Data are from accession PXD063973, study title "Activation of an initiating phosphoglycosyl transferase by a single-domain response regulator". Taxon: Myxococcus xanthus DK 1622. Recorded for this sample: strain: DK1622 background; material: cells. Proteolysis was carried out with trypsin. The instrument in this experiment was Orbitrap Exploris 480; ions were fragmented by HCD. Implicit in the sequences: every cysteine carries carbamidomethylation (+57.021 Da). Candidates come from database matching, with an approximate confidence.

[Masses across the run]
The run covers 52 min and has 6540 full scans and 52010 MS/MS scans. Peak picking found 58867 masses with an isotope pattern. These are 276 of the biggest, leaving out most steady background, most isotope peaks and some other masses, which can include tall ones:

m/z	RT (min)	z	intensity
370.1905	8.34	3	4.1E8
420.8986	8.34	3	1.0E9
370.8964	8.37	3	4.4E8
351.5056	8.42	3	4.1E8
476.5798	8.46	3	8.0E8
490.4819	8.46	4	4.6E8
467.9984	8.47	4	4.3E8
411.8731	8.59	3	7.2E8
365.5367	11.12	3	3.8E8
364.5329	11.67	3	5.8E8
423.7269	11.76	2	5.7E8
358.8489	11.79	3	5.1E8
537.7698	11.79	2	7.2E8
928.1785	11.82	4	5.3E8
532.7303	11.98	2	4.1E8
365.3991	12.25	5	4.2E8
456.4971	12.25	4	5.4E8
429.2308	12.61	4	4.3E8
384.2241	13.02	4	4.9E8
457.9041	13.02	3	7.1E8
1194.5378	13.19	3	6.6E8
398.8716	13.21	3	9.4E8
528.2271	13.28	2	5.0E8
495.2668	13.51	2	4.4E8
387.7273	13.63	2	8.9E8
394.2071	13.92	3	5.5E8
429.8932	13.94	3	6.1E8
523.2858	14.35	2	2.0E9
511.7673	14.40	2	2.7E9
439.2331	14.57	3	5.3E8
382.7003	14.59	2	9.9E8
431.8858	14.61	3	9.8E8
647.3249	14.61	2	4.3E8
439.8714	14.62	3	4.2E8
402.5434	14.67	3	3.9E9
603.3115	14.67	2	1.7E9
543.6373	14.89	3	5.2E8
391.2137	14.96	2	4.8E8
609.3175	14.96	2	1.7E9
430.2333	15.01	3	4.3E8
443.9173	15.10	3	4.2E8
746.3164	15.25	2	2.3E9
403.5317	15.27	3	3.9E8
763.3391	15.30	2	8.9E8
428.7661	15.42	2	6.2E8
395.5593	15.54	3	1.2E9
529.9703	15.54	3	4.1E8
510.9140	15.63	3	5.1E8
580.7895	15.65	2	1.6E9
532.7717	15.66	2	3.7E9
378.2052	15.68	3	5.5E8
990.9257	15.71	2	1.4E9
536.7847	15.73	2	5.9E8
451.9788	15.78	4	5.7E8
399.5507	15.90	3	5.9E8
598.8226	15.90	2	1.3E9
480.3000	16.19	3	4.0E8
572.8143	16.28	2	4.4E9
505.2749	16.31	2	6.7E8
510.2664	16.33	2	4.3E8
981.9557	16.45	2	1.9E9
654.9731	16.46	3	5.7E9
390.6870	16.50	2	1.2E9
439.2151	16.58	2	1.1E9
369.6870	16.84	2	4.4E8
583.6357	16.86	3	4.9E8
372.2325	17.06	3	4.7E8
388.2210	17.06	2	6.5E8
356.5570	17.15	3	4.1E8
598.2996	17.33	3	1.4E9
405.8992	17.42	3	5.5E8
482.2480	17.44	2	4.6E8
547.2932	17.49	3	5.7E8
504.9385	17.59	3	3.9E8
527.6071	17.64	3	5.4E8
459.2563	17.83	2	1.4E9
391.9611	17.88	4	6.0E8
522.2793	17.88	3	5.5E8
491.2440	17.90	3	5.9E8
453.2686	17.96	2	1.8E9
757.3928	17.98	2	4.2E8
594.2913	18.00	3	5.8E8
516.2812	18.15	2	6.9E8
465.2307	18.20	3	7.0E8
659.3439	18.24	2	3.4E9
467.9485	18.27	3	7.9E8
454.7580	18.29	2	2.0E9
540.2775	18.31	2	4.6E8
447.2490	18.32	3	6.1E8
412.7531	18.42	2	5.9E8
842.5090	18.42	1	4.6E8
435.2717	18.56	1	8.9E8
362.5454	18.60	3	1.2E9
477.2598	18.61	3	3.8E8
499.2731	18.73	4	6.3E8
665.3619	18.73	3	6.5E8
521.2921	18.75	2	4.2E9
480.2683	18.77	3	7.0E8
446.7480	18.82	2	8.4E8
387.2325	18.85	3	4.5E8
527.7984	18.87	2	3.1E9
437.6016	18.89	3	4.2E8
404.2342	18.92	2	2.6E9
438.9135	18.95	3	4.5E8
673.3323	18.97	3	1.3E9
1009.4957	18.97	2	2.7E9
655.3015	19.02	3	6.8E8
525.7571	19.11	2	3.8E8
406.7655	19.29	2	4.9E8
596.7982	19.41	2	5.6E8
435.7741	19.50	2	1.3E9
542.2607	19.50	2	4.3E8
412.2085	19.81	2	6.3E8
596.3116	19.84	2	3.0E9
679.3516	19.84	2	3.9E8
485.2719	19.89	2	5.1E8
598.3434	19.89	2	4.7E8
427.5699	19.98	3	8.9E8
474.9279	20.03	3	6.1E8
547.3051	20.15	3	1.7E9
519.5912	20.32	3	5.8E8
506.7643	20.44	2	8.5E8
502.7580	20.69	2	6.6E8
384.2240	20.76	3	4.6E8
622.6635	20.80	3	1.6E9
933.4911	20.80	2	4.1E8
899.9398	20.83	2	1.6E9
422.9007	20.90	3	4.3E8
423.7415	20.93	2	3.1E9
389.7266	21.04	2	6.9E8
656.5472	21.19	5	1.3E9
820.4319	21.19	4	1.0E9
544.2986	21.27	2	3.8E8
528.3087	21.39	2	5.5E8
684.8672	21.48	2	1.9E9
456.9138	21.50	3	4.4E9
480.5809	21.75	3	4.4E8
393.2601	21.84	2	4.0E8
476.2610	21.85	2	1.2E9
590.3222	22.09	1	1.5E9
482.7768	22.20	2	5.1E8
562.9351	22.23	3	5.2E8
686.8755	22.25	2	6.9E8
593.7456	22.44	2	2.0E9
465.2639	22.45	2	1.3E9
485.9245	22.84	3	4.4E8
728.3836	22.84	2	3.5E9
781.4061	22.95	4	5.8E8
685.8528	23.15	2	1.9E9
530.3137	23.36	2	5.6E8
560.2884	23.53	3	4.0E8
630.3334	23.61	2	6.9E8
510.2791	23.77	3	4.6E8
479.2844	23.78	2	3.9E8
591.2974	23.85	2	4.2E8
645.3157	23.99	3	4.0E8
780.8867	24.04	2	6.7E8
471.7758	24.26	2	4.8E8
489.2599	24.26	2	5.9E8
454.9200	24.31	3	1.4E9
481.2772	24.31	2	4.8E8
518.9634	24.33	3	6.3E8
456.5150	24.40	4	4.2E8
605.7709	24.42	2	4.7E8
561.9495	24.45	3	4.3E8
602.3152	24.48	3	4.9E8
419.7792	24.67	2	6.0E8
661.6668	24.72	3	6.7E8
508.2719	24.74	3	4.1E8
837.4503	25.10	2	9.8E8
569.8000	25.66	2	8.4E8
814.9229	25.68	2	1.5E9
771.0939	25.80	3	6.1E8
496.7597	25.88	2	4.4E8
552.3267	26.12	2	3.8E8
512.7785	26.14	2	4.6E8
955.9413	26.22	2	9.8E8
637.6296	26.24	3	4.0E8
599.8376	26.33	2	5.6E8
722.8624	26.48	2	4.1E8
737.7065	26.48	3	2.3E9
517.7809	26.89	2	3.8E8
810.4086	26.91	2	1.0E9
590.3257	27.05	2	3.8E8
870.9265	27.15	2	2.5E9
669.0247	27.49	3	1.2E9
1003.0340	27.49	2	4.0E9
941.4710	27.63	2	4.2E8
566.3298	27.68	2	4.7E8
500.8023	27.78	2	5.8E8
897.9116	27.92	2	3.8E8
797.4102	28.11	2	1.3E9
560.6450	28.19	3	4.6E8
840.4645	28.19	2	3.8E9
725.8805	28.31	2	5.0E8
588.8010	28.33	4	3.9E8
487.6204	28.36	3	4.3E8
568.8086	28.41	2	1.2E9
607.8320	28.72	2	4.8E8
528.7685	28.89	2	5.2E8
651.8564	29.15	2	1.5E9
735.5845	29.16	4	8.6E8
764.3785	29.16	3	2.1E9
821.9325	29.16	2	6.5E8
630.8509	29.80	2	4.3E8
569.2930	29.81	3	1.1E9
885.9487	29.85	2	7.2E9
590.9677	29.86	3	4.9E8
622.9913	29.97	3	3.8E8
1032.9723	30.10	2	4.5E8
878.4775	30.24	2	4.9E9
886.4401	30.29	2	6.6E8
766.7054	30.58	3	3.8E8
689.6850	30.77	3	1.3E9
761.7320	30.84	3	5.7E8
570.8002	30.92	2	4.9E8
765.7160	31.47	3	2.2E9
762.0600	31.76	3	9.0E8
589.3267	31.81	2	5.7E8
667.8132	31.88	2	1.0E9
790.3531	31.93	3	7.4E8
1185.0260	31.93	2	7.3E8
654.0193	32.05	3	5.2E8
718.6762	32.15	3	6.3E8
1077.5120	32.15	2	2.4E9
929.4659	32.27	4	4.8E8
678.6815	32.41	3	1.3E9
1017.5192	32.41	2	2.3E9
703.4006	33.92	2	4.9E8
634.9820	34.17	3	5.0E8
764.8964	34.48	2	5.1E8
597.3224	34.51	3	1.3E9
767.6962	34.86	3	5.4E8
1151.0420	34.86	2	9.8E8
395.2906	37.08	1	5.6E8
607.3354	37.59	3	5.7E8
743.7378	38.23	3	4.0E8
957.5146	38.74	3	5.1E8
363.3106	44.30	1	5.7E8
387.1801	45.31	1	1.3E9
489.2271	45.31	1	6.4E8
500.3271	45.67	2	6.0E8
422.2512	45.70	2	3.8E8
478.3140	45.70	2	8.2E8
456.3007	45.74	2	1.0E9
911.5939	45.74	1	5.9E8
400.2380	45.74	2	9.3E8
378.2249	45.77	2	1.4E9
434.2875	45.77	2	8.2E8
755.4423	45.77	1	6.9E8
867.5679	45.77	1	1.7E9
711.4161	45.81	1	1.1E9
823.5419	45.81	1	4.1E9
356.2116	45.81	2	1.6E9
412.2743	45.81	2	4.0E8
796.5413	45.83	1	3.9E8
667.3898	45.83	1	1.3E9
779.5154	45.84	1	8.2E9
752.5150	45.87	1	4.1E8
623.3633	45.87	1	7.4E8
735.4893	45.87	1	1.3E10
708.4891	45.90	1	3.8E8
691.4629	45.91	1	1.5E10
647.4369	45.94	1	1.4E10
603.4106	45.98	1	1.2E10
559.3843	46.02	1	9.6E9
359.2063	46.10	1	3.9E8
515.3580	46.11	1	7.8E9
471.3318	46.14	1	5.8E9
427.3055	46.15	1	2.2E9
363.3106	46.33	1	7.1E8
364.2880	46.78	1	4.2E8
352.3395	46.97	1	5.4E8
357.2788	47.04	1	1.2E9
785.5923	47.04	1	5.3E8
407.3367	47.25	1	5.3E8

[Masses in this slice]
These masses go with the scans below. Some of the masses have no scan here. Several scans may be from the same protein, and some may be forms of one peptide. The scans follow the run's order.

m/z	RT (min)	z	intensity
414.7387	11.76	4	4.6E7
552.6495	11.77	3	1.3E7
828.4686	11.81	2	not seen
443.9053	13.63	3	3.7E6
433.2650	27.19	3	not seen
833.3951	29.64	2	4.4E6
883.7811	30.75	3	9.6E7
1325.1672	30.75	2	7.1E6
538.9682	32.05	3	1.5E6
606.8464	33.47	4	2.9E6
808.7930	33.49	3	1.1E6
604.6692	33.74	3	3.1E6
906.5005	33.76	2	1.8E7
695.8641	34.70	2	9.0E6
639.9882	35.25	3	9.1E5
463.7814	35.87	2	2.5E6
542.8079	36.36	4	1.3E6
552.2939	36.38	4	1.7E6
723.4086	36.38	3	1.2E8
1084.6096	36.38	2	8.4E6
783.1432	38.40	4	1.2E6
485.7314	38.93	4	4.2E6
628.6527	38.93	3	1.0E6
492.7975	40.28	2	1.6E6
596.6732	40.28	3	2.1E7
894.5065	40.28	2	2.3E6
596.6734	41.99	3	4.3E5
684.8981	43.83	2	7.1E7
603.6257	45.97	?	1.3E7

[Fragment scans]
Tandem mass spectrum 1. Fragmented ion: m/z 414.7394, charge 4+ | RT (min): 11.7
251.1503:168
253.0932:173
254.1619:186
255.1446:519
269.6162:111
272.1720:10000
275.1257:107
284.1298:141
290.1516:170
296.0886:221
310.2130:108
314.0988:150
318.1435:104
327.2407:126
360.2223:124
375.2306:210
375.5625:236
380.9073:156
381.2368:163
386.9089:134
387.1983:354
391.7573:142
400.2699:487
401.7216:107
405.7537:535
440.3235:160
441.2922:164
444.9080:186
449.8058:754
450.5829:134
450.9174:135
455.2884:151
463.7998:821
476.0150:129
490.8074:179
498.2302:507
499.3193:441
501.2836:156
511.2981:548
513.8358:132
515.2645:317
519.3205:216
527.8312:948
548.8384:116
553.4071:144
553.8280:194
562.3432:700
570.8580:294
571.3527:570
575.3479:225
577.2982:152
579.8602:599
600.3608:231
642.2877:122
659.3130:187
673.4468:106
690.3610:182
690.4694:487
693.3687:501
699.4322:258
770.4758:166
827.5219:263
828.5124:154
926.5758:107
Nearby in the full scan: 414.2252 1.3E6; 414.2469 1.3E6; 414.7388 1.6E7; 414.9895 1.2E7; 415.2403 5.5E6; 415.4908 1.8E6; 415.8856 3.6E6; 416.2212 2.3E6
Peptide: KVVLLHHVAGSQDPR
Assignment confidence: 99%
From: Conserved domain protein (MXAN_3291, Q1D783)
Fragment assignments:
y2: 272.17
y3: 387.20
y4: 515.26
y6: 659.31
b3: 327.24
b4: 440.32
b5: 553.41
b6: 690.47
b7: 827.52
b8^2: 463.80
b9^2: 499.32
b10^2: 527.83
b11^2: 571.35
b11^3: 381.24
y2-H2O: 254.16
y2-NH3: 255.14
y4-NH3: 498.23
y6-NH3: 642.29
b3-NH3: 310.21
b6-NH3: 673.45
b7-NH3^2: 405.75
b8-NH3^2: 455.29
b9-NH3^2: 490.81
b10-NH3^2: 519.32
b11-H2O^2: 562.34
internal LH: 251.15
internal HH: 275.13

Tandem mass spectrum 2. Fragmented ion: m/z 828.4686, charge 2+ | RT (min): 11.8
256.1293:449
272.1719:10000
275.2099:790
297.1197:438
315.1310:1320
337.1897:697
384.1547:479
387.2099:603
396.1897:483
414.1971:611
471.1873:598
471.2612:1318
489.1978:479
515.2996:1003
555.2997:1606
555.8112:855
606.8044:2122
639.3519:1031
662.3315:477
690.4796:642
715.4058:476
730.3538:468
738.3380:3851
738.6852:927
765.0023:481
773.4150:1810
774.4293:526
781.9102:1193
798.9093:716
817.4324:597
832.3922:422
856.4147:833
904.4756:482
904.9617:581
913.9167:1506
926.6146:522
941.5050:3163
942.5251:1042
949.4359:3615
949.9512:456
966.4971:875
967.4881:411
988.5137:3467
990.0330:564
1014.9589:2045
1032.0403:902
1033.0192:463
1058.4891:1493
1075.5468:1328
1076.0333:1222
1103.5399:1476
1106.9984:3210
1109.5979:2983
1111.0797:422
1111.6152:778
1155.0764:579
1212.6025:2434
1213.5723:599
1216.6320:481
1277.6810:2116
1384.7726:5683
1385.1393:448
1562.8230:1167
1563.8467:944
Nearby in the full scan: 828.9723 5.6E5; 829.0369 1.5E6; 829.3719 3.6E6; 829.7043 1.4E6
Peptide: KVVLLHHVAGSQDPR
Assignment confidence: 90%
From: Conserved domain protein (MXAN_3291, Q1D783)
Fragment assignments:
y2: 272.17
y7: 730.35
y9: 966.50
y10: 1103.54
y11: 1216.63
b6: 690.48
b8: 926.61
b13: 1384.77
y9-NH3: 949.44

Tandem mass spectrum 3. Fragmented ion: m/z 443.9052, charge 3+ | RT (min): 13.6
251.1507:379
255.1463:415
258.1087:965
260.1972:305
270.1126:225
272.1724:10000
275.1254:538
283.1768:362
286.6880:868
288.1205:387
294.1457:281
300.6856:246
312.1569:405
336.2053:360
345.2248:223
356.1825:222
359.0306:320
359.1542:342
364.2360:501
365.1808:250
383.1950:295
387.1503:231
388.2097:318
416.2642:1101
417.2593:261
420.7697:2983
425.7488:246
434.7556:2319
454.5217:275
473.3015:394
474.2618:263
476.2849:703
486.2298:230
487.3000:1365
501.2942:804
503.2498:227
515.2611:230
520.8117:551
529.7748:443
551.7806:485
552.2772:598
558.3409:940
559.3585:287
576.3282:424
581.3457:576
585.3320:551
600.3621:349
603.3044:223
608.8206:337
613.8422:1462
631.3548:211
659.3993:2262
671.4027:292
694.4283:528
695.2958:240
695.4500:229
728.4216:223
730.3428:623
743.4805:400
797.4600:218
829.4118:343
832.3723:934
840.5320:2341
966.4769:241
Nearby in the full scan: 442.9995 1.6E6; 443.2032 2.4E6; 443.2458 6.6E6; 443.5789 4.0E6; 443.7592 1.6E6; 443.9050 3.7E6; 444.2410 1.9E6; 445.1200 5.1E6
Against scan 2, this peptide measures about 326.23 Da lighter. The peaks in common include scan 2's y2, y7 and y9.
Peptide: LLHHVAGSQDPR
Assignment confidence: 99%
From: Conserved domain protein (MXAN_3291, Q1D783)
Fragment assignments:
y2: 272.17
y4: 515.26
y7: 730.34
y8: 829.41
y9: 966.48
y10^2: 552.28
y11^2: 608.82
b3: 364.24
b4: 501.29
b4^2: 251.15
b5: 600.36
b5^2: 300.69
b6: 671.40
b6^2: 336.21
b7: 728.42
b10^2: 529.77
y2-NH3: 255.15
a4: 473.30
internal LHH: 388.21

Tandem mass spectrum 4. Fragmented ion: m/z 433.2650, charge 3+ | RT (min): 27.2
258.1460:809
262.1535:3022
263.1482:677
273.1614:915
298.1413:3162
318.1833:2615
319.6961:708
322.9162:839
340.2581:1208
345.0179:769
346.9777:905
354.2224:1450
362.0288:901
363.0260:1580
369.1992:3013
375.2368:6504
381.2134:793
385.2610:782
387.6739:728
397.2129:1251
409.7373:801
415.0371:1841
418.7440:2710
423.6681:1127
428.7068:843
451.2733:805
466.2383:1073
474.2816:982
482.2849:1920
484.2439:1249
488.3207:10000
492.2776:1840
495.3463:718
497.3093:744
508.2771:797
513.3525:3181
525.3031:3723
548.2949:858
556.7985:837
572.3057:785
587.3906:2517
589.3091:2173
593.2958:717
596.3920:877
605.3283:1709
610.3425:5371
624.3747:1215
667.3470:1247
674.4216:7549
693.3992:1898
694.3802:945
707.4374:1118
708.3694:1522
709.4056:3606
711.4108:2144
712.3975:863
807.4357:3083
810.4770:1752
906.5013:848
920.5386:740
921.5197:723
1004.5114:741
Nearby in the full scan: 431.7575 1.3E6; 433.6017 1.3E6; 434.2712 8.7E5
Peptide: KVPEAVSVLLSR
Assignment confidence: 99%
From: Conserved domain protein (MXAN_3291, Q1D783)
Fragment assignments:
y2: 262.15
y3: 375.24
y4: 488.32
y5: 587.39
y6: 674.42
b5: 525.30
b6: 624.37
b7: 711.41
b8: 810.48
b5-NH3: 508.28
b7-H2O: 693.40
b7-NH3: 694.38
a5: 497.31
internal AVS: 258.15
internal PEA: 298.14
internal VPEA: 397.21
internal PEAVS: 484.24

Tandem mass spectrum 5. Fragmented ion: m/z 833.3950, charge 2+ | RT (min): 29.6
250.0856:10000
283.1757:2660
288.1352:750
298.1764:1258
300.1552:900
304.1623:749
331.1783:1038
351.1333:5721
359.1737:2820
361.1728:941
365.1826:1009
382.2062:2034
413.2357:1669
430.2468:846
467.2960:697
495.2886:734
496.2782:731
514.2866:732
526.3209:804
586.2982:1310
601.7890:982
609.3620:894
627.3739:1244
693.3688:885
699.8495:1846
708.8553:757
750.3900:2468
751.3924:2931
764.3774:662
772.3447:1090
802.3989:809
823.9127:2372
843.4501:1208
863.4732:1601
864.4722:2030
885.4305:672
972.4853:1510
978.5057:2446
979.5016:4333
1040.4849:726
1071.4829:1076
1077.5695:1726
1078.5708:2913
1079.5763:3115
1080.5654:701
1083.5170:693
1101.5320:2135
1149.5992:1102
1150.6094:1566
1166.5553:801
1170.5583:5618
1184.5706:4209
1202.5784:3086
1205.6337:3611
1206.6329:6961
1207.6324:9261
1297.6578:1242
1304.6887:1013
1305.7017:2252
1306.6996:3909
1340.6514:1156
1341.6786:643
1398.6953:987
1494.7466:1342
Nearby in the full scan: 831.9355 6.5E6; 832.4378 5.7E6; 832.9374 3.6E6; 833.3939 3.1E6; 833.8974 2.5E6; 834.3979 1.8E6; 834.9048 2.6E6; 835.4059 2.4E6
Peptide: LLGELTSEEETITAC
Assignment confidence: 99%
From: Conserved domain protein (MXAN_3291, Q1D783)
Fragment assignments:
y2: 250.09
y3: 351.13
b4: 413.24
b5: 526.32
b6: 627.37
b8: 843.45
b9: 972.49
b10: 1101.53
b11: 1202.58
b6-H2O: 609.36
b10-H2O: 1083.52
b11-H2O: 1184.57
b12-H2O: 1297.66
b13-H2O: 1398.70
internal LGE: 300.16

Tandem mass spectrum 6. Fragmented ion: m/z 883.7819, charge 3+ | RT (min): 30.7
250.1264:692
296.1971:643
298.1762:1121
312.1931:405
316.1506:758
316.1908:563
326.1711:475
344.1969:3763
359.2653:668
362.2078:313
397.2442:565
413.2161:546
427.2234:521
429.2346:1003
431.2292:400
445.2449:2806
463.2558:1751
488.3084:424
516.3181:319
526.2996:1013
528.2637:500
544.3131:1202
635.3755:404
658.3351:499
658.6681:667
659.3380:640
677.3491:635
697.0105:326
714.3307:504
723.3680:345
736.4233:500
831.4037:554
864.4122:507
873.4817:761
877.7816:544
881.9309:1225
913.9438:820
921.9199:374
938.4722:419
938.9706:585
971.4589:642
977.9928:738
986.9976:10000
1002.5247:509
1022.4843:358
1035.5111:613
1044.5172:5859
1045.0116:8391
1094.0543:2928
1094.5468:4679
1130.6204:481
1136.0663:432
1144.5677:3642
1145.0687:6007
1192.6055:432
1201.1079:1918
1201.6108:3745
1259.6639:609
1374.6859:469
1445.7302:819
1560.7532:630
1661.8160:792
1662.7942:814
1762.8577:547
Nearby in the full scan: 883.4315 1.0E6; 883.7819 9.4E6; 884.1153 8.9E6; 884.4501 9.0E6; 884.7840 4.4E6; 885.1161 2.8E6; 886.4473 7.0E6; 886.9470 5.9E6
Peptide: FTLTVDPLTTDADEKEHTFELVK
Assignment confidence: 50%
Competing matches: FTITVDPLTTDADEKEHTFELVK (prob. 50%)
From: Conserved domain protein (MXAN_3291, Q1D783)
Fragment assignments (best match):
y3: 359.27
y4: 488.31
y5: 635.38
y6: 736.42
y7: 873.48
y8: 1002.52
y9: 1130.62
y10: 1259.66
y11: 1374.69
y12: 1445.73
y12^2: 723.37
y13: 1560.75
y14: 1661.82
y14^2: 831.40
y15: 1762.86
y15^2: 881.93
y16^2: 938.47
y17^2: 987.00
y18^2: 1044.52
y19^2: 1094.05
y20^2: 1144.57
y21^2: 1201.11
b3: 362.21
b4: 463.26
b6: 677.35
y17-H2O^2: 977.99
y18-H2O^2: 1035.51
y20-NH3^2: 1136.07
y21-NH3^2: 1192.61
b3-H2O: 344.20
b4-H2O: 445.24
b5-H2O: 544.31
b6-H2O: 659.34
p-H2O^3: 877.78
internal PLT: 312.19
internal TVD: 316.15
internal DPL: 326.17
internal LTVD: 429.23
internal PLTTD: 528.26
y16^2 iso1: 938.97
y18^2 iso1: 1045.01
y19^2 iso1: 1094.55
y20^2 iso1: 1145.07
y21^2 iso1: 1201.61

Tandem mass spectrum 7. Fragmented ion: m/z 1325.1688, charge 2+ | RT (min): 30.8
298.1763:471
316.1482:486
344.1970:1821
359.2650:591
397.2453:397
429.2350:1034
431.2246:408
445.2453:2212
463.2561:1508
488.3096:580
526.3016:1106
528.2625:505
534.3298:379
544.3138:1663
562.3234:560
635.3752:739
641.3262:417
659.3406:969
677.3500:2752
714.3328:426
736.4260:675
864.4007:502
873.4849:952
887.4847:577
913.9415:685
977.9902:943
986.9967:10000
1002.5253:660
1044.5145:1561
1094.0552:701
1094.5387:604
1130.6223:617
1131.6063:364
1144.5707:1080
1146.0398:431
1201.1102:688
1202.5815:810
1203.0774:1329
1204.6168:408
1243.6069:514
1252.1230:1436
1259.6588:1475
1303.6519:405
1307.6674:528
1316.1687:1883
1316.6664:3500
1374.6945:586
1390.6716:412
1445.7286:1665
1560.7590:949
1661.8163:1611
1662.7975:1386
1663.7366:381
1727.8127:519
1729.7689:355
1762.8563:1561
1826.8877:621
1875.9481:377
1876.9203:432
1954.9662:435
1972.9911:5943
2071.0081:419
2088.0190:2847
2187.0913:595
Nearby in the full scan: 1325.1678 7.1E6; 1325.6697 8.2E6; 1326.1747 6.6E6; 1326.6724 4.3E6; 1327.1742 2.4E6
Peptide: FTLTVDPLTTDADEKEHTFELVK
Assignment confidence: 50%
Competing matches: FTITVDPLTTDADEKEHTFELVK (prob. 50%)
From: Conserved domain protein (MXAN_3291, Q1D783)
Fragment assignments (best match):
y3: 359.27
y4: 488.31
y5: 635.38
y6: 736.43
y7: 873.48
y8: 1002.53
y9: 1130.62
y10: 1259.66
y11: 1374.69
y12: 1445.73
y13: 1560.76
y14: 1661.82
y15: 1762.86
y16: 1875.95
y17: 1972.99
y17^2: 987.00
y18: 2088.02
y18^2: 1044.51
y19: 2187.09
y19^2: 1094.06
y20^2: 1144.57
y21^2: 1201.11
b4: 463.26
b5: 562.32
b6: 677.35
b8: 887.48
b11: 1204.62
b13: 1390.67
b20^2: 1146.04
b21^2: 1202.58
b22^2: 1252.12
y17-H2O: 1954.97
y17-H2O^2: 977.99
y18-NH3: 2071.01
b3-H2O: 344.20
b4-H2O: 445.25
b5-H2O: 544.31
b6-H2O: 659.34
b22-NH3^2: 1243.61
a5: 534.33
p-H2O^2: 1316.17
p-NH3^2: 1316.67
internal TVD: 316.15
internal LTVD: 429.24
b21^2 iso1: 1203.08

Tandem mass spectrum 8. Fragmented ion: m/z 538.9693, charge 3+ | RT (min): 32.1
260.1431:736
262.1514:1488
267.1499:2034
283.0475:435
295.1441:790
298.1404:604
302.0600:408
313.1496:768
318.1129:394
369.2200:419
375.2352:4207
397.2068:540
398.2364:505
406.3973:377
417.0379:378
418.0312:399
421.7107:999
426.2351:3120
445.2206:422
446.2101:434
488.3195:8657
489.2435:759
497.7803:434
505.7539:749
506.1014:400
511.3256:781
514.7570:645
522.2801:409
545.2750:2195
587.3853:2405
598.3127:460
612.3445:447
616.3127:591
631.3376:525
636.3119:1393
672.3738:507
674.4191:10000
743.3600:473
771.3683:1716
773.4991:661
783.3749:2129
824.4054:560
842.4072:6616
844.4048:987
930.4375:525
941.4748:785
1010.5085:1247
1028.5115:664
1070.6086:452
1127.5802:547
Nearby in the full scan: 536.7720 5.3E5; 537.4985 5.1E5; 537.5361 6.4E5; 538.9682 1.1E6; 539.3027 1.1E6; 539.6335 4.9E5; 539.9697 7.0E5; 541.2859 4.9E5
Against scan 4, this peptide measures about 317.11 Da heavier. The peaks in common include that scan's y2, y3, y4, y5 and y6. Moved by the same mass: scan 4's b5 to 842.41 (b8 here), b6 to 941.47 (b9 here), b7 to 1028.51 (b10 here), b8 to 1127.58 (b11 here).
Peptide: GEMKVPEAVSVLLSR
Assignment confidence: 99%
From: Conserved domain protein (MXAN_3291, Q1D783)
Fragment assignments:
y2: 262.15
y3: 375.24
y4: 488.32
y5: 587.39
y6: 674.42
y7: 773.50
y10: 1070.61
b3: 318.11
b4: 446.21
b5: 545.28
b7: 771.37
b8: 842.41
b8^2: 421.71
b9: 941.47
b10: 1028.51
b10^2: 514.76
b11: 1127.58
b6-NH3^2: 313.15
b8-H2O: 824.41
b10-H2O: 1010.51
b10-H2O^2: 505.75
internal MK: 260.14
internal PEA: 298.14
internal VPEA: 397.21

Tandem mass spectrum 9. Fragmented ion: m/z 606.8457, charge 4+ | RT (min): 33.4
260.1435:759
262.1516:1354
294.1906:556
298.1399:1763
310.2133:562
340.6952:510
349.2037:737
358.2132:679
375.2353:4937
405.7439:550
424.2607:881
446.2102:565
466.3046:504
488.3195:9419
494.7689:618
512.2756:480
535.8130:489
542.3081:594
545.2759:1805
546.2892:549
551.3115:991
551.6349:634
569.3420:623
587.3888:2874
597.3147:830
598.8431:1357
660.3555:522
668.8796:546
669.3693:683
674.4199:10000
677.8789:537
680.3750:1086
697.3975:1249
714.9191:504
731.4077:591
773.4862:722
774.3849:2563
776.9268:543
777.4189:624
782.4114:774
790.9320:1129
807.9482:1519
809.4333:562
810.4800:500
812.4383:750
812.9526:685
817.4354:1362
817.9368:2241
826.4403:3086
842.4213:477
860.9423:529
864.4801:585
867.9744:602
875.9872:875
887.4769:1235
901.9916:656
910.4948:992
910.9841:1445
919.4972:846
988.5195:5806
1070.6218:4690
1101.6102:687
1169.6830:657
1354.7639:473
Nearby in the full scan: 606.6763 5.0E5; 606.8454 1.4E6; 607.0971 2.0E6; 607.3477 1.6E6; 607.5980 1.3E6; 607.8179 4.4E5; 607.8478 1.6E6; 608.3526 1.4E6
Relative to scan 8, the neutral mass is about 809.47 Da heavier. The peaks in common include scan 8's y2, y3, y4, y5, y6, y7 and y10. Shifted by that mass, divided by the ion's charge: scan 8's b5 to 1354.76 (b12 here), b8^2 to 826.44 (b15^2 here), b10^2 to 919.50 (b17^2 here).
Peptide: QKAIQQLGEMKVPEAVSVLLSR
Assignment confidence: 99%
From: Conserved domain protein (MXAN_3291, Q1D783)
Fragment assignments:
y2: 262.15
y3: 375.24
y4: 488.32
y5: 587.39
y6: 674.42
y7: 773.49
y10: 1070.62
y10^2: 535.81
y11: 1169.68
y13^2: 714.92
y15^2: 807.95
y16^2: 864.48
b5: 569.34
b6: 697.40
b6^2: 349.20
b7: 810.48
b7^2: 405.74
b12: 1354.76
b12^2: 677.88
b14^2: 790.93
b15^2: 826.44
b16^2: 875.99
b17^2: 919.50
y3-NH3: 358.21
b4-NH3: 424.26
b6-NH3: 680.38
b6-NH3^2: 340.70
b12-H2O^2: 668.88
b12-NH3^2: 669.37
b14-NH3^2: 782.41
b15-H2O^2: 817.44
b15-NH3^2: 817.94
b17-H2O^2: 910.49
b17-NH3^2: 910.98
internal MK: 260.14
internal PEA: 298.14
internal GEMK: 446.21

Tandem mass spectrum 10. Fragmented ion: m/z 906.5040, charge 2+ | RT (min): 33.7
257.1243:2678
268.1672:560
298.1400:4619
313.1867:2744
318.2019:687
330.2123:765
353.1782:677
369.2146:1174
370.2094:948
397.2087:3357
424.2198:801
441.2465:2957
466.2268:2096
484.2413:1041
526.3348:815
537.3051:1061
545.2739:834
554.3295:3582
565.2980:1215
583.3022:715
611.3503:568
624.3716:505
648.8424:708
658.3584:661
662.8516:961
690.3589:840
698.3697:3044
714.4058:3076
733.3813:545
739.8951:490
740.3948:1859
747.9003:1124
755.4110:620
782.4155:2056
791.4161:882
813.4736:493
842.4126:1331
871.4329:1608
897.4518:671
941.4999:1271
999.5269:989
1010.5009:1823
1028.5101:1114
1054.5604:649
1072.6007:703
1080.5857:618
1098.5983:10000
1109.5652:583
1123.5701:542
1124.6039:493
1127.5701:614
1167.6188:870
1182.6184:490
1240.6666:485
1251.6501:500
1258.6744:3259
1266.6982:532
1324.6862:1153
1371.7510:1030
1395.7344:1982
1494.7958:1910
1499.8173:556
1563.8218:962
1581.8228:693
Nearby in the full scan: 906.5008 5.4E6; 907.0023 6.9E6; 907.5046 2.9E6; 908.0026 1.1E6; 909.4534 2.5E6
Peptide: AIQQLGEMKVPEAVSVL
Assignment confidence: 99%
From: Conserved domain protein (MXAN_3291, Q1D783)
Fragment assignments:
y3: 318.20
y7: 714.41
y8: 813.47
y10: 1072.60
y12: 1258.67
y13: 1371.75
y14: 1499.82
b3: 313.19
b4: 441.25
b5: 554.33
b6: 611.35
b7: 740.39
b8: 871.43
b9: 999.53
b10: 1098.60
b12: 1324.69
b12^2: 662.85
b13: 1395.73
b13^2: 698.37
b14: 1494.80
b14^2: 747.90
b15: 1581.82
b15^2: 791.42
y12-H2O: 1240.67
b4-NH3: 424.22
b5-NH3: 537.31
b10-H2O: 1080.59
b15-H2O: 1563.82
b15-H2O^2: 782.42
a5: 526.33
internal QQ: 257.12
internal PEA: 298.14
internal IQQ: 370.21
internal VPEA: 397.21
internal PEAVS: 484.24

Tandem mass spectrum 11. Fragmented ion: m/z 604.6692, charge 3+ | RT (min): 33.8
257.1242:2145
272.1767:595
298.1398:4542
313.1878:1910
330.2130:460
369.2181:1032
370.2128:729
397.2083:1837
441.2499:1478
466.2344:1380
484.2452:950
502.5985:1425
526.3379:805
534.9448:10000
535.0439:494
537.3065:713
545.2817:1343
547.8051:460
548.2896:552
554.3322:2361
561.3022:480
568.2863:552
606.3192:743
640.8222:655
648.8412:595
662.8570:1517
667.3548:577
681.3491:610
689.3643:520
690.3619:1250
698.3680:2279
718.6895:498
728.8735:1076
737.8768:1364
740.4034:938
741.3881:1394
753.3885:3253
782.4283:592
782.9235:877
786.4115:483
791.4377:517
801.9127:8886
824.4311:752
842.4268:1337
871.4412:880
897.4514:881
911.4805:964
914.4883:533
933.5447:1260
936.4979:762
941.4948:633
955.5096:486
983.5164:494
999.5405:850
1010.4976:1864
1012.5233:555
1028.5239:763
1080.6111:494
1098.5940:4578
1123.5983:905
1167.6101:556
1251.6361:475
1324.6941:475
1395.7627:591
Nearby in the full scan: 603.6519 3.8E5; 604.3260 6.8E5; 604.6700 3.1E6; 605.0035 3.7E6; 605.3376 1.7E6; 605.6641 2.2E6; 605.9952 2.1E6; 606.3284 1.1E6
The same neutral mass as scan 10, at another charge and at about the same time. Shared peaks include that scan's b7, b8, b9, b10, b12, b12^2, b13 and b13^2.
Peptide: AIQQLGEMKVPEAVSVL
Assignment confidence: 99%
From: Conserved domain protein (MXAN_3291, Q1D783)
Fragment assignments:
b3: 313.19
b4: 441.25
b5: 554.33
b7: 740.40
b8: 871.44
b9: 999.54
b10: 1098.59
b12: 1324.69
b12^2: 662.86
b13: 1395.76
b13^2: 698.37
b15^2: 791.44
b5-NH3: 537.31
b10-H2O: 1080.61
b13-H2O^2: 689.36
b15-H2O^2: 782.43
b15-NH3^2: 782.92
a5: 526.34
internal PEA: 298.14
internal IQQ: 370.21
internal VPEA: 397.21
internal PEAVS: 484.25

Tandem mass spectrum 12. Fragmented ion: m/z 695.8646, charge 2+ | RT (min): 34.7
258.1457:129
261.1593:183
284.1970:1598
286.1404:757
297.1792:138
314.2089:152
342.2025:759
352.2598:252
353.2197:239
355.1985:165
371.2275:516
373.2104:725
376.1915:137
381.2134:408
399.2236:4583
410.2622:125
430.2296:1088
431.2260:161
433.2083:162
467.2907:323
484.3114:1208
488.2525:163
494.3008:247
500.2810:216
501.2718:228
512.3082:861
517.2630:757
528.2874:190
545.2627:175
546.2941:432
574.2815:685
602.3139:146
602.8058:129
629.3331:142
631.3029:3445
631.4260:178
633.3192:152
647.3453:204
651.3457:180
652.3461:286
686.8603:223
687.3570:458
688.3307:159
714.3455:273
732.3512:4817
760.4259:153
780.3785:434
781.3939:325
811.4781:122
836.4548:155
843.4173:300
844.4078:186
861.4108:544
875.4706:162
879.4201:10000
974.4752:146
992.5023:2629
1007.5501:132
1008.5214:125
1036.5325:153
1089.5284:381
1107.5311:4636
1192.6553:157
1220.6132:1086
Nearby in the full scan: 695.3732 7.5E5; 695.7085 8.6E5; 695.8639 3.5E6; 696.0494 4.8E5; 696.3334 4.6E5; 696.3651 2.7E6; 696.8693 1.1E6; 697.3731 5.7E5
Peptide: GLLDIFTGGSGPEK
Assignment confidence: 99%
From: Conserved domain protein (MXAN_3291, Q1D783)
Fragment assignments:
y3: 373.21
y4: 430.23
y5: 517.26
y6: 574.28
y7: 631.30
y8: 732.35
y9: 879.42
y10: 992.50
y11: 1107.53
y12: 1220.61
b3: 284.20
b4: 399.22
b5: 512.31
b7: 760.43
y2-H2O: 258.15
y3-H2O: 355.20
y8-H2O: 714.35
y9-H2O: 861.41
y11-H2O: 1089.53
y11-H2O^2: 545.26
b4-H2O: 381.21
b5-H2O: 494.30
a4: 371.23
a5: 484.31
p-H2O^2: 686.86
p-NH3^2: 687.36
internal IF: 261.16
internal LLD: 342.20

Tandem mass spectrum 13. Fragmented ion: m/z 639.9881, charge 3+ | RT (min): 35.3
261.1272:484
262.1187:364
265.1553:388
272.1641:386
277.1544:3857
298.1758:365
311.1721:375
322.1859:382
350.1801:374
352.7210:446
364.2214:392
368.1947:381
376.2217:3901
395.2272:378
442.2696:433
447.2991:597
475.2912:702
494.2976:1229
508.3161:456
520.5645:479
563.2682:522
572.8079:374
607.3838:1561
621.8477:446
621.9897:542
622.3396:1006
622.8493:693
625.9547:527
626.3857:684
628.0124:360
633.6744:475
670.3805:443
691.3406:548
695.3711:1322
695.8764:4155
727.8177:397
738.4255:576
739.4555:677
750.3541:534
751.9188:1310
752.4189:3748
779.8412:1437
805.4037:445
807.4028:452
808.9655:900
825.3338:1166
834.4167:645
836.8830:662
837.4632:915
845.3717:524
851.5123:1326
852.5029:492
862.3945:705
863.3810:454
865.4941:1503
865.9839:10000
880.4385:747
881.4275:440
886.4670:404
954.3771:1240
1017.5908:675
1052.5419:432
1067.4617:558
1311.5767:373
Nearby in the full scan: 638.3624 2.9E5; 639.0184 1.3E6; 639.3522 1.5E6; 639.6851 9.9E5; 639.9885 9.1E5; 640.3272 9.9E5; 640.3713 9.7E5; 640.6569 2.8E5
Peptide: IPPTVVPFLEDM[Oxidation]SDDVK
Assignment confidence: 90%
From: Conserved domain protein (MXAN_3291, Q1D783)
Fragment assignments:
y5: 563.27
y7: 825.33
y8: 954.38
y9: 1067.46
y11: 1311.58
b5: 508.32
b6: 607.38
b8: 851.51

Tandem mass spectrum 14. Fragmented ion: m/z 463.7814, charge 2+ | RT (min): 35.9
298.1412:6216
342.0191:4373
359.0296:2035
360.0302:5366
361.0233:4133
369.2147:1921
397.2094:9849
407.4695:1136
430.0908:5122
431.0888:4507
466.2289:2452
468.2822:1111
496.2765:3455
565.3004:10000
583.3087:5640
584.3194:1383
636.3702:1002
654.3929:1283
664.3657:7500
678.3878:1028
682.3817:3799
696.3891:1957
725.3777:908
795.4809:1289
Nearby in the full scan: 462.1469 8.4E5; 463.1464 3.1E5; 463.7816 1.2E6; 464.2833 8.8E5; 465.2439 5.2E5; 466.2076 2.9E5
Peptide: VPEAVSVLL
Assignment confidence: 95%
From: Conserved domain protein (MXAN_3291, Q1D783)
Fragment assignments:
b4: 397.21
b5: 496.28
b6: 583.31
b7: 682.38
b6-H2O: 565.30
b7-H2O: 664.37
a4: 369.21
a5: 468.28
internal PEA: 298.14

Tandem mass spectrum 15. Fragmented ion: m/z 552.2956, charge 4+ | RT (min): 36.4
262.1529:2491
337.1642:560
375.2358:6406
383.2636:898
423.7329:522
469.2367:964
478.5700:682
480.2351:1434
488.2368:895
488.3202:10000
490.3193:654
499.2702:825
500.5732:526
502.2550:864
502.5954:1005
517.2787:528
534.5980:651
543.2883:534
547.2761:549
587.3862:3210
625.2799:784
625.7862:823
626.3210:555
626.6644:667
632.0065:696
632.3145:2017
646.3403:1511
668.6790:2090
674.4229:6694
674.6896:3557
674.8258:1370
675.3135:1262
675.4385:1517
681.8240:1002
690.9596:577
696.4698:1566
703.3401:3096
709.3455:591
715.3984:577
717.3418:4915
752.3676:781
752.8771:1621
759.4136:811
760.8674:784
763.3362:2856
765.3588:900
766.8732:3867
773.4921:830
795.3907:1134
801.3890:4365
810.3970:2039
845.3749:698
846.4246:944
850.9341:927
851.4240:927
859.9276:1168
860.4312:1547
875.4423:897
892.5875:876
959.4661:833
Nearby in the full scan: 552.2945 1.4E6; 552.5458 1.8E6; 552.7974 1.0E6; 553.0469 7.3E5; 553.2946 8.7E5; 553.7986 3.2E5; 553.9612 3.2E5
Peptide: AIQQLGEMKVPEAVSVLLSR plus a calcium ion in place of two protons (+37.947 Da), site not determined
Assignment confidence: 40%
From: Conserved domain protein (MXAN_3291, Q1D783), if the peptide is right
Fragment assignments:
y2: 262.15
y3: 375.24
y4: 488.32
y5: 587.39
y6: 674.42
y7: 773.49
y17^3: 632.01
y18^3: 674.69
b12^2: 681.82
b13^2: 717.34
b14^2: 766.87
b15^2: 810.40
b16^2: 859.93
b15-H2O^2: 801.39
b16-H2O^2: 850.93
b16-NH3^2: 851.42
b16^2 iso1: 860.43

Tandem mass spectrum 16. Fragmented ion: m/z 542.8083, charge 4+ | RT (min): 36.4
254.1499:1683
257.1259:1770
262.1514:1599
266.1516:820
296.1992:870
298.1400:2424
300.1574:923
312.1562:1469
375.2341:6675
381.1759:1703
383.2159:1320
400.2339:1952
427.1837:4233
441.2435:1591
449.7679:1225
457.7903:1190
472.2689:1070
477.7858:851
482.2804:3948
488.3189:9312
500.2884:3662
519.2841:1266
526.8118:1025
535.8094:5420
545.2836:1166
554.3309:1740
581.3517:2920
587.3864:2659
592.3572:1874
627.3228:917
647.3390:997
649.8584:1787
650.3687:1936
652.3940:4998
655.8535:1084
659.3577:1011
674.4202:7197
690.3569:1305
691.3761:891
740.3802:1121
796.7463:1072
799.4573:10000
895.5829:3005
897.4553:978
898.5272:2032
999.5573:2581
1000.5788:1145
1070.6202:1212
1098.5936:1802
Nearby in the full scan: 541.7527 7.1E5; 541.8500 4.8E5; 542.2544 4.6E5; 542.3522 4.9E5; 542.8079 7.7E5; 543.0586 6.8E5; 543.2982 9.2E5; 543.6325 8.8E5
Against scan 9, the neutral mass is about 256.15 Da lighter. The peaks in common include scan 9's y2, y3, y4, y5, y6, y10 and y10^2. Shifted by that mass: that scan's b6 to 441.24 (b4 here), b7 to 554.33 (b5 here), b12 to 1098.59 (b10 here).
Peptide: AIQQLGEMKVPEAVSVLLSR
Assignment confidence: 90%
From: Conserved domain protein (MXAN_3291, Q1D783)
Fragment assignments:
y2: 262.15
y3: 375.23
y4: 488.32
y5: 587.39
y6: 674.42
y10: 1070.62
y10^2: 535.81
b4: 441.24
b5: 554.33
b7: 740.38
b10: 1098.59
y10-H2O^2: 526.81
internal PEA: 298.14
internal LGE: 300.16
Probably co-isolated: ESLDLATVFAVVHAR, 3+, precursor 543.30. Ions: y3 383.22, y4 482.28, y5 581.35, y7 799.46, y8 898.53

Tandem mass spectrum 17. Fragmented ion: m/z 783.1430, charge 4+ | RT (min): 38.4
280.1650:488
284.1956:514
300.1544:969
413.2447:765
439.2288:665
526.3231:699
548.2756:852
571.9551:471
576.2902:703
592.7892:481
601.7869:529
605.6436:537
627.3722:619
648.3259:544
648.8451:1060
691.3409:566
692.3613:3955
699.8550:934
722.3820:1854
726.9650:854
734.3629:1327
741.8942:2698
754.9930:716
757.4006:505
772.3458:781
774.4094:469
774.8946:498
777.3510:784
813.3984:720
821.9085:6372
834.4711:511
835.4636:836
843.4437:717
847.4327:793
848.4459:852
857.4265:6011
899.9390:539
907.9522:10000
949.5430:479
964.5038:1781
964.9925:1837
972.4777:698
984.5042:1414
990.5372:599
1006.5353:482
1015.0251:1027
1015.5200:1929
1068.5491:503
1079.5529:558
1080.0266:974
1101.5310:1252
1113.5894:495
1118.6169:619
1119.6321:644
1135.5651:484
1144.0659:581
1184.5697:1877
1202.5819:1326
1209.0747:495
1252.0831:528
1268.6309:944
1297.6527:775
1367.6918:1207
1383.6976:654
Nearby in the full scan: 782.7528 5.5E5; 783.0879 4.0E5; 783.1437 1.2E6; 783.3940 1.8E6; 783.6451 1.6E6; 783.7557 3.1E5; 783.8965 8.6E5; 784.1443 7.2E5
Against scan 5, this peptide measures about 1463.77 Da heavier. Recurring here: scan 5's b4, b5, b6, b8, b9, b10 and b11.
Peptide: LLGELTSEEETITACVSALQHLSAHYTR
Assignment confidence: 99%
From: Conserved domain protein (MXAN_3291, Q1D783)
Fragment assignments:
y3: 439.23
y4: 576.29
y6: 734.36
y7: 847.43
y8: 984.50
y11^2: 648.85
y12: 1383.70
y12^2: 692.36
y13^2: 741.89
y14^2: 821.91
y14^3: 548.28
y15^2: 857.43
y15^3: 571.96
y16^2: 907.95
y16^3: 605.64
y17^2: 964.50
y18^2: 1015.03
y19^2: 1079.55
y20^2: 1144.07
y22^2: 1252.08
b3: 284.20
b4: 413.24
b5: 526.32
b6: 627.37
b8: 843.44
b9: 972.48
b10: 1101.53
b11: 1202.58
y14-NH3^2: 813.40
y20-NH3^2: 1135.57
b11-H2O: 1184.57
b12-H2O: 1297.65
b24-H2O^2: 1268.63
internal LGE: 300.15
y18^2 iso1: 1015.52

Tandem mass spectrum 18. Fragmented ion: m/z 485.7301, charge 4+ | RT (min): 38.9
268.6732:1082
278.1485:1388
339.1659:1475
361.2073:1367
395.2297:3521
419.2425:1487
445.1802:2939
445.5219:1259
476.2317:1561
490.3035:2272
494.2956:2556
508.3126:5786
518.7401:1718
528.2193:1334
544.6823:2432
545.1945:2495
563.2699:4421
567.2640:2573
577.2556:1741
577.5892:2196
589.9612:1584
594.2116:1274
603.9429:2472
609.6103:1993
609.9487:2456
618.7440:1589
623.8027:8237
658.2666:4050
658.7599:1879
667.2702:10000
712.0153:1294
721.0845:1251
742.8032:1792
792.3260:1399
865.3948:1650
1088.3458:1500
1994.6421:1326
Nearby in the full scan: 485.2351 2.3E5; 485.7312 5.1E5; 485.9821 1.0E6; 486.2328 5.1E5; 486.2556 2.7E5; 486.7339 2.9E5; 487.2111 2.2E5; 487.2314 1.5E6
Peptide: IPPTVVPFLEDMSDDVK with a calcium ion in place of two protons (+37.947 Da) (unlocalised)
Assignment confidence: 40%
From: Conserved domain protein (MXAN_3291, Q1D783), if the peptide is right
Fragment assignments:
y3: 361.21
y4: 476.23
y5: 563.27
y10^2: 618.74
y11^2: 667.27
y15^2: 865.39
b5: 508.31
y11-H2O^2: 658.27
y11-NH3^2: 658.76
b5-H2O: 490.30
internal PPTV: 395.23
internal PPTVV: 494.30

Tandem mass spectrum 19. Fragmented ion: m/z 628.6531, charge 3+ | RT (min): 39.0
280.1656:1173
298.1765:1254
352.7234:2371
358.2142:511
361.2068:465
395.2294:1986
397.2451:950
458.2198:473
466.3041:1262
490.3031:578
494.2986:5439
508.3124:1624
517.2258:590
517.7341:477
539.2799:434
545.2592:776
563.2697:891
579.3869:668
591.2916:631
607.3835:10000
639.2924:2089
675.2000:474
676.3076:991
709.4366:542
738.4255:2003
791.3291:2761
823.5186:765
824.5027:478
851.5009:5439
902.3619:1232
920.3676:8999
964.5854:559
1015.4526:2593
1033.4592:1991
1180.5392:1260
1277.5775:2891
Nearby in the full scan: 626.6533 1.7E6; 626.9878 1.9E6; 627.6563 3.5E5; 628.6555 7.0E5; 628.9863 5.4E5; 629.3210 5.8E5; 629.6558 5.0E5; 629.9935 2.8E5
Peptide: IPPTVVPFLEDMSD[Dehydrated]DVK
Assignment confidence: 45%
Competing matches: IPPTVVPFLEDMS[Dehydrated]DDVK (prob. 15%); IPPTVVPFLED[Dehydrated]MSDDVK (prob. 15%); IPPTVVPFLEDMSDD[Dehydrated]VK (prob. 10%)
From: Conserved domain protein (MXAN_3291, Q1D783)
Fragment assignments (best match):
y3: 361.21
y4: 458.22
y5: 545.26
y6: 676.31
y7: 791.33
y8: 920.37
y9: 1033.46
y9^2: 517.23
y10: 1180.54
y11: 1277.58
y11^2: 639.29
b5: 508.31
b6: 607.38
b8: 851.50
b9: 964.59
y8-H2O: 902.36
y9-H2O: 1015.45
b5-H2O: 490.30
a6: 579.39
internal PTV-H2O: 280.17
internal PTV: 298.18
internal PFL: 358.21
internal PPTV: 395.23
internal PTVV: 397.25
internal PPTVV: 494.30

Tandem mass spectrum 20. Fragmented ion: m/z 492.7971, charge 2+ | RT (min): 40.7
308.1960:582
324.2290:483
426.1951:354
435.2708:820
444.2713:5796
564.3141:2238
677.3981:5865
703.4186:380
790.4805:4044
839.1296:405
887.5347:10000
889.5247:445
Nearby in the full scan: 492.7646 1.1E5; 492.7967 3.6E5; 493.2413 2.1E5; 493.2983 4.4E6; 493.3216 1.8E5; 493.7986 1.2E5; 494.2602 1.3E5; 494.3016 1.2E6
Peptide: PPILEFLR
Assignment confidence: 99%
From: Conserved domain protein (MXAN_3291, Q1D783)
Fragment assignments:
y3: 435.27
y4: 564.31
y5: 677.40
y6: 790.48
y7: 887.53
y7^2: 444.27
b3: 308.20
internal PIL: 324.23

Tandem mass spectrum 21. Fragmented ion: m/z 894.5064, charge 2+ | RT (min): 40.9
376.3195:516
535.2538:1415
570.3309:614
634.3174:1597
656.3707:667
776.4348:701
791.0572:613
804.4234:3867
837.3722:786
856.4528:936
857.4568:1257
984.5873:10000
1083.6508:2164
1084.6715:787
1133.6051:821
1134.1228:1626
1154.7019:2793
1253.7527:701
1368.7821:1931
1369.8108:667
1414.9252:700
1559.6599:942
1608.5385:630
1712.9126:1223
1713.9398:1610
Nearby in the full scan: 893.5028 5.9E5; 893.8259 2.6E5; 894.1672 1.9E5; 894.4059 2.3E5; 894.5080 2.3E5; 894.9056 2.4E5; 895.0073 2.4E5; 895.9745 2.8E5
Peptide: SFGKDVAVPPILEFLR
Assignment confidence: 90%
From: Conserved domain protein (MXAN_3291, Q1D783)
Fragment assignments:
y8: 984.59
y9: 1083.65
y10: 1154.70
y11: 1253.75
y12: 1368.78
b5: 535.25
b6: 634.32
b8: 804.42

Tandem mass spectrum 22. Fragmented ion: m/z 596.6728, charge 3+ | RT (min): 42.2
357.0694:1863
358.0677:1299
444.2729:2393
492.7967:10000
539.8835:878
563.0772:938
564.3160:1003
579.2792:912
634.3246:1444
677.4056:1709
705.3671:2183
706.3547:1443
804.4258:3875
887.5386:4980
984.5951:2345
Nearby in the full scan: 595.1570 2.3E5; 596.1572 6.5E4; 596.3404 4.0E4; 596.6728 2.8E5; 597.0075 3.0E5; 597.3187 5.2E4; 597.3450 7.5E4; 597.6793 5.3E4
The same neutral mass as scan 21, at another charge. The peaks in common include that scan's b6, b8 and y8.
Peptide: SFGKDVAVPPILEFLR
Assignment confidence: 90%
From: Conserved domain protein (MXAN_3291, Q1D783)
Fragment assignments:
y4: 564.32
y5: 677.41
y7: 887.54
y7^2: 444.27
y8: 984.60
y8^2: 492.80
b6: 634.32
b7: 705.37
b8: 804.43

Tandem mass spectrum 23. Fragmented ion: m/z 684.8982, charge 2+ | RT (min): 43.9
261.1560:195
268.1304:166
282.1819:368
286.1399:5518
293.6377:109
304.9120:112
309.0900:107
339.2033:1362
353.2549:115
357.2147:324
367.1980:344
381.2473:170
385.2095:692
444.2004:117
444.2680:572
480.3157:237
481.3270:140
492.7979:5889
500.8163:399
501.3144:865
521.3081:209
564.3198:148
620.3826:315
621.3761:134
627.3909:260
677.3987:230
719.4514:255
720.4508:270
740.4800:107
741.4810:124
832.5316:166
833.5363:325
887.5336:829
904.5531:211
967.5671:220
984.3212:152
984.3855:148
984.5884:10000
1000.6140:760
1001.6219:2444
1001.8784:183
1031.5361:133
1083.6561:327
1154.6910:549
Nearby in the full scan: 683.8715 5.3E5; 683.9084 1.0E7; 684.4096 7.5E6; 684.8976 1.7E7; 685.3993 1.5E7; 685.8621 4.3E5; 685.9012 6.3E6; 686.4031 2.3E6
Compared with scan 20, this peptide measures about 384.20 Da heavier. Recurring here: scan 20's y4, y5, y7 and y7^2.
Peptide: DVAVPPILEFLR
Assignment confidence: 99%
From: Conserved domain protein (MXAN_3291, Q1D783)
Fragment assignments:
y4: 564.32
y5: 677.40
y7: 887.53
y7^2: 444.27
y8: 984.59
y8^2: 492.80
y9: 1083.66
y10: 1154.69
y11^2: 627.39
b3: 286.14
b4: 385.21
y8-NH3: 967.57
b3-H2O: 268.13
b4-H2O: 367.20
a4: 357.21

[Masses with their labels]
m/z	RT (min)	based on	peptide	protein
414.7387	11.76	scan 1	KVVLLHHVAGSQDPR	Conserved domain protein (Q1D783)
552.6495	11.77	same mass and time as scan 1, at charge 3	KVVLLHHVAGSQDPR	Conserved domain protein (Q1D783)
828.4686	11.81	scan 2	KVVLLHHVAGSQDPR	Conserved domain protein (Q1D783)
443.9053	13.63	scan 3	LLHHVAGSQDPR	Conserved domain protein (Q1D783)
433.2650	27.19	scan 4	KVPEAVSVLLSR	Conserved domain protein (Q1D783)
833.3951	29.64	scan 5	LLGELTSEEETITAC	Conserved domain protein (Q1D783)
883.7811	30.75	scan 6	FTLTVDPLTTDADEKEHTFELVK (I or L uncertain)	Conserved domain protein (Q1D783)
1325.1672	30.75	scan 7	FTLTVDPLTTDADEKEHTFELVK (I or L uncertain)	Conserved domain protein (Q1D783)
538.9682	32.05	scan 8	GEMKVPEAVSVLLSR	Conserved domain protein (Q1D783)
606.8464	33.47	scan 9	QKAIQQLGEMKVPEAVSVLLSR	Conserved domain protein (Q1D783)
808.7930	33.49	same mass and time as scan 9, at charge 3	QKAIQQLGEMKVPEAVSVLLSR	Conserved domain protein (Q1D783)
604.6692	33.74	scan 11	AIQQLGEMKVPEAVSVL	Conserved domain protein (Q1D783)
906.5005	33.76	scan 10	AIQQLGEMKVPEAVSVL	Conserved domain protein (Q1D783)
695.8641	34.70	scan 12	GLLDIFTGGSGPEK	Conserved domain protein (Q1D783)
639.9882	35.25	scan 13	IPPTVVPFLEDM[Oxidation]SDDVK	Conserved domain protein (Q1D783)
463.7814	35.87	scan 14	VPEAVSVLL	Conserved domain protein (Q1D783)
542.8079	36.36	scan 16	AIQQLGEMKVPEAVSVLLSR	Conserved domain protein (Q1D783)
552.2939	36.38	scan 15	AIQQLGEMKVPEAVSVLLSR with a calcium ion in place of two protons (+37.947 Da) (unlocalised) (only a guess)	Conserved domain protein (Q1D783), if the peptide is right
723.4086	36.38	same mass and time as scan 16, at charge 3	AIQQLGEMKVPEAVSVLLSR	Conserved domain protein (Q1D783)
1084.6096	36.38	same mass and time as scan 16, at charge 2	AIQQLGEMKVPEAVSVLLSR	Conserved domain protein (Q1D783)
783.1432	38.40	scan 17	LLGELTSEEETITACVSALQHLSAHYTR	Conserved domain protein (Q1D783)
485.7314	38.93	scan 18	IPPTVVPFLEDMSDDVK plus a calcium ion in place of two protons (+37.947 Da), site not determined (only a guess)	Conserved domain protein (Q1D783), if the peptide is right
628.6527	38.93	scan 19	IPPTVVPFLEDMSD[Dehydrated]DVK (site uncertain)	Conserved domain protein (Q1D783)
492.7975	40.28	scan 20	PPILEFLR	Conserved domain protein (Q1D783)
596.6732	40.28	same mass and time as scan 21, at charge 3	SFGKDVAVPPILEFLR	Conserved domain protein (Q1D783)
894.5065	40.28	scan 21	SFGKDVAVPPILEFLR	Conserved domain protein (Q1D783)
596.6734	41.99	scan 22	SFGKDVAVPPILEFLR	Conserved domain protein (Q1D783)
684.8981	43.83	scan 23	DVAVPPILEFLR	Conserved domain protein (Q1D783)
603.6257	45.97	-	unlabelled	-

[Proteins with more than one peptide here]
- Scans 1, 2, 3, 4, 5, 6, 7, 8, 9, 10, 11, 12, 13, 14, 16, 17, 19, 20, 21, 22 and 23: 16 peptides of Conserved domain protein (MXAN_3291, Q1D783). These scans cover residues 2-15, 34-94, 106-133 and 138-169 of its 243 residues. Scans 15 and 18 may belong here too.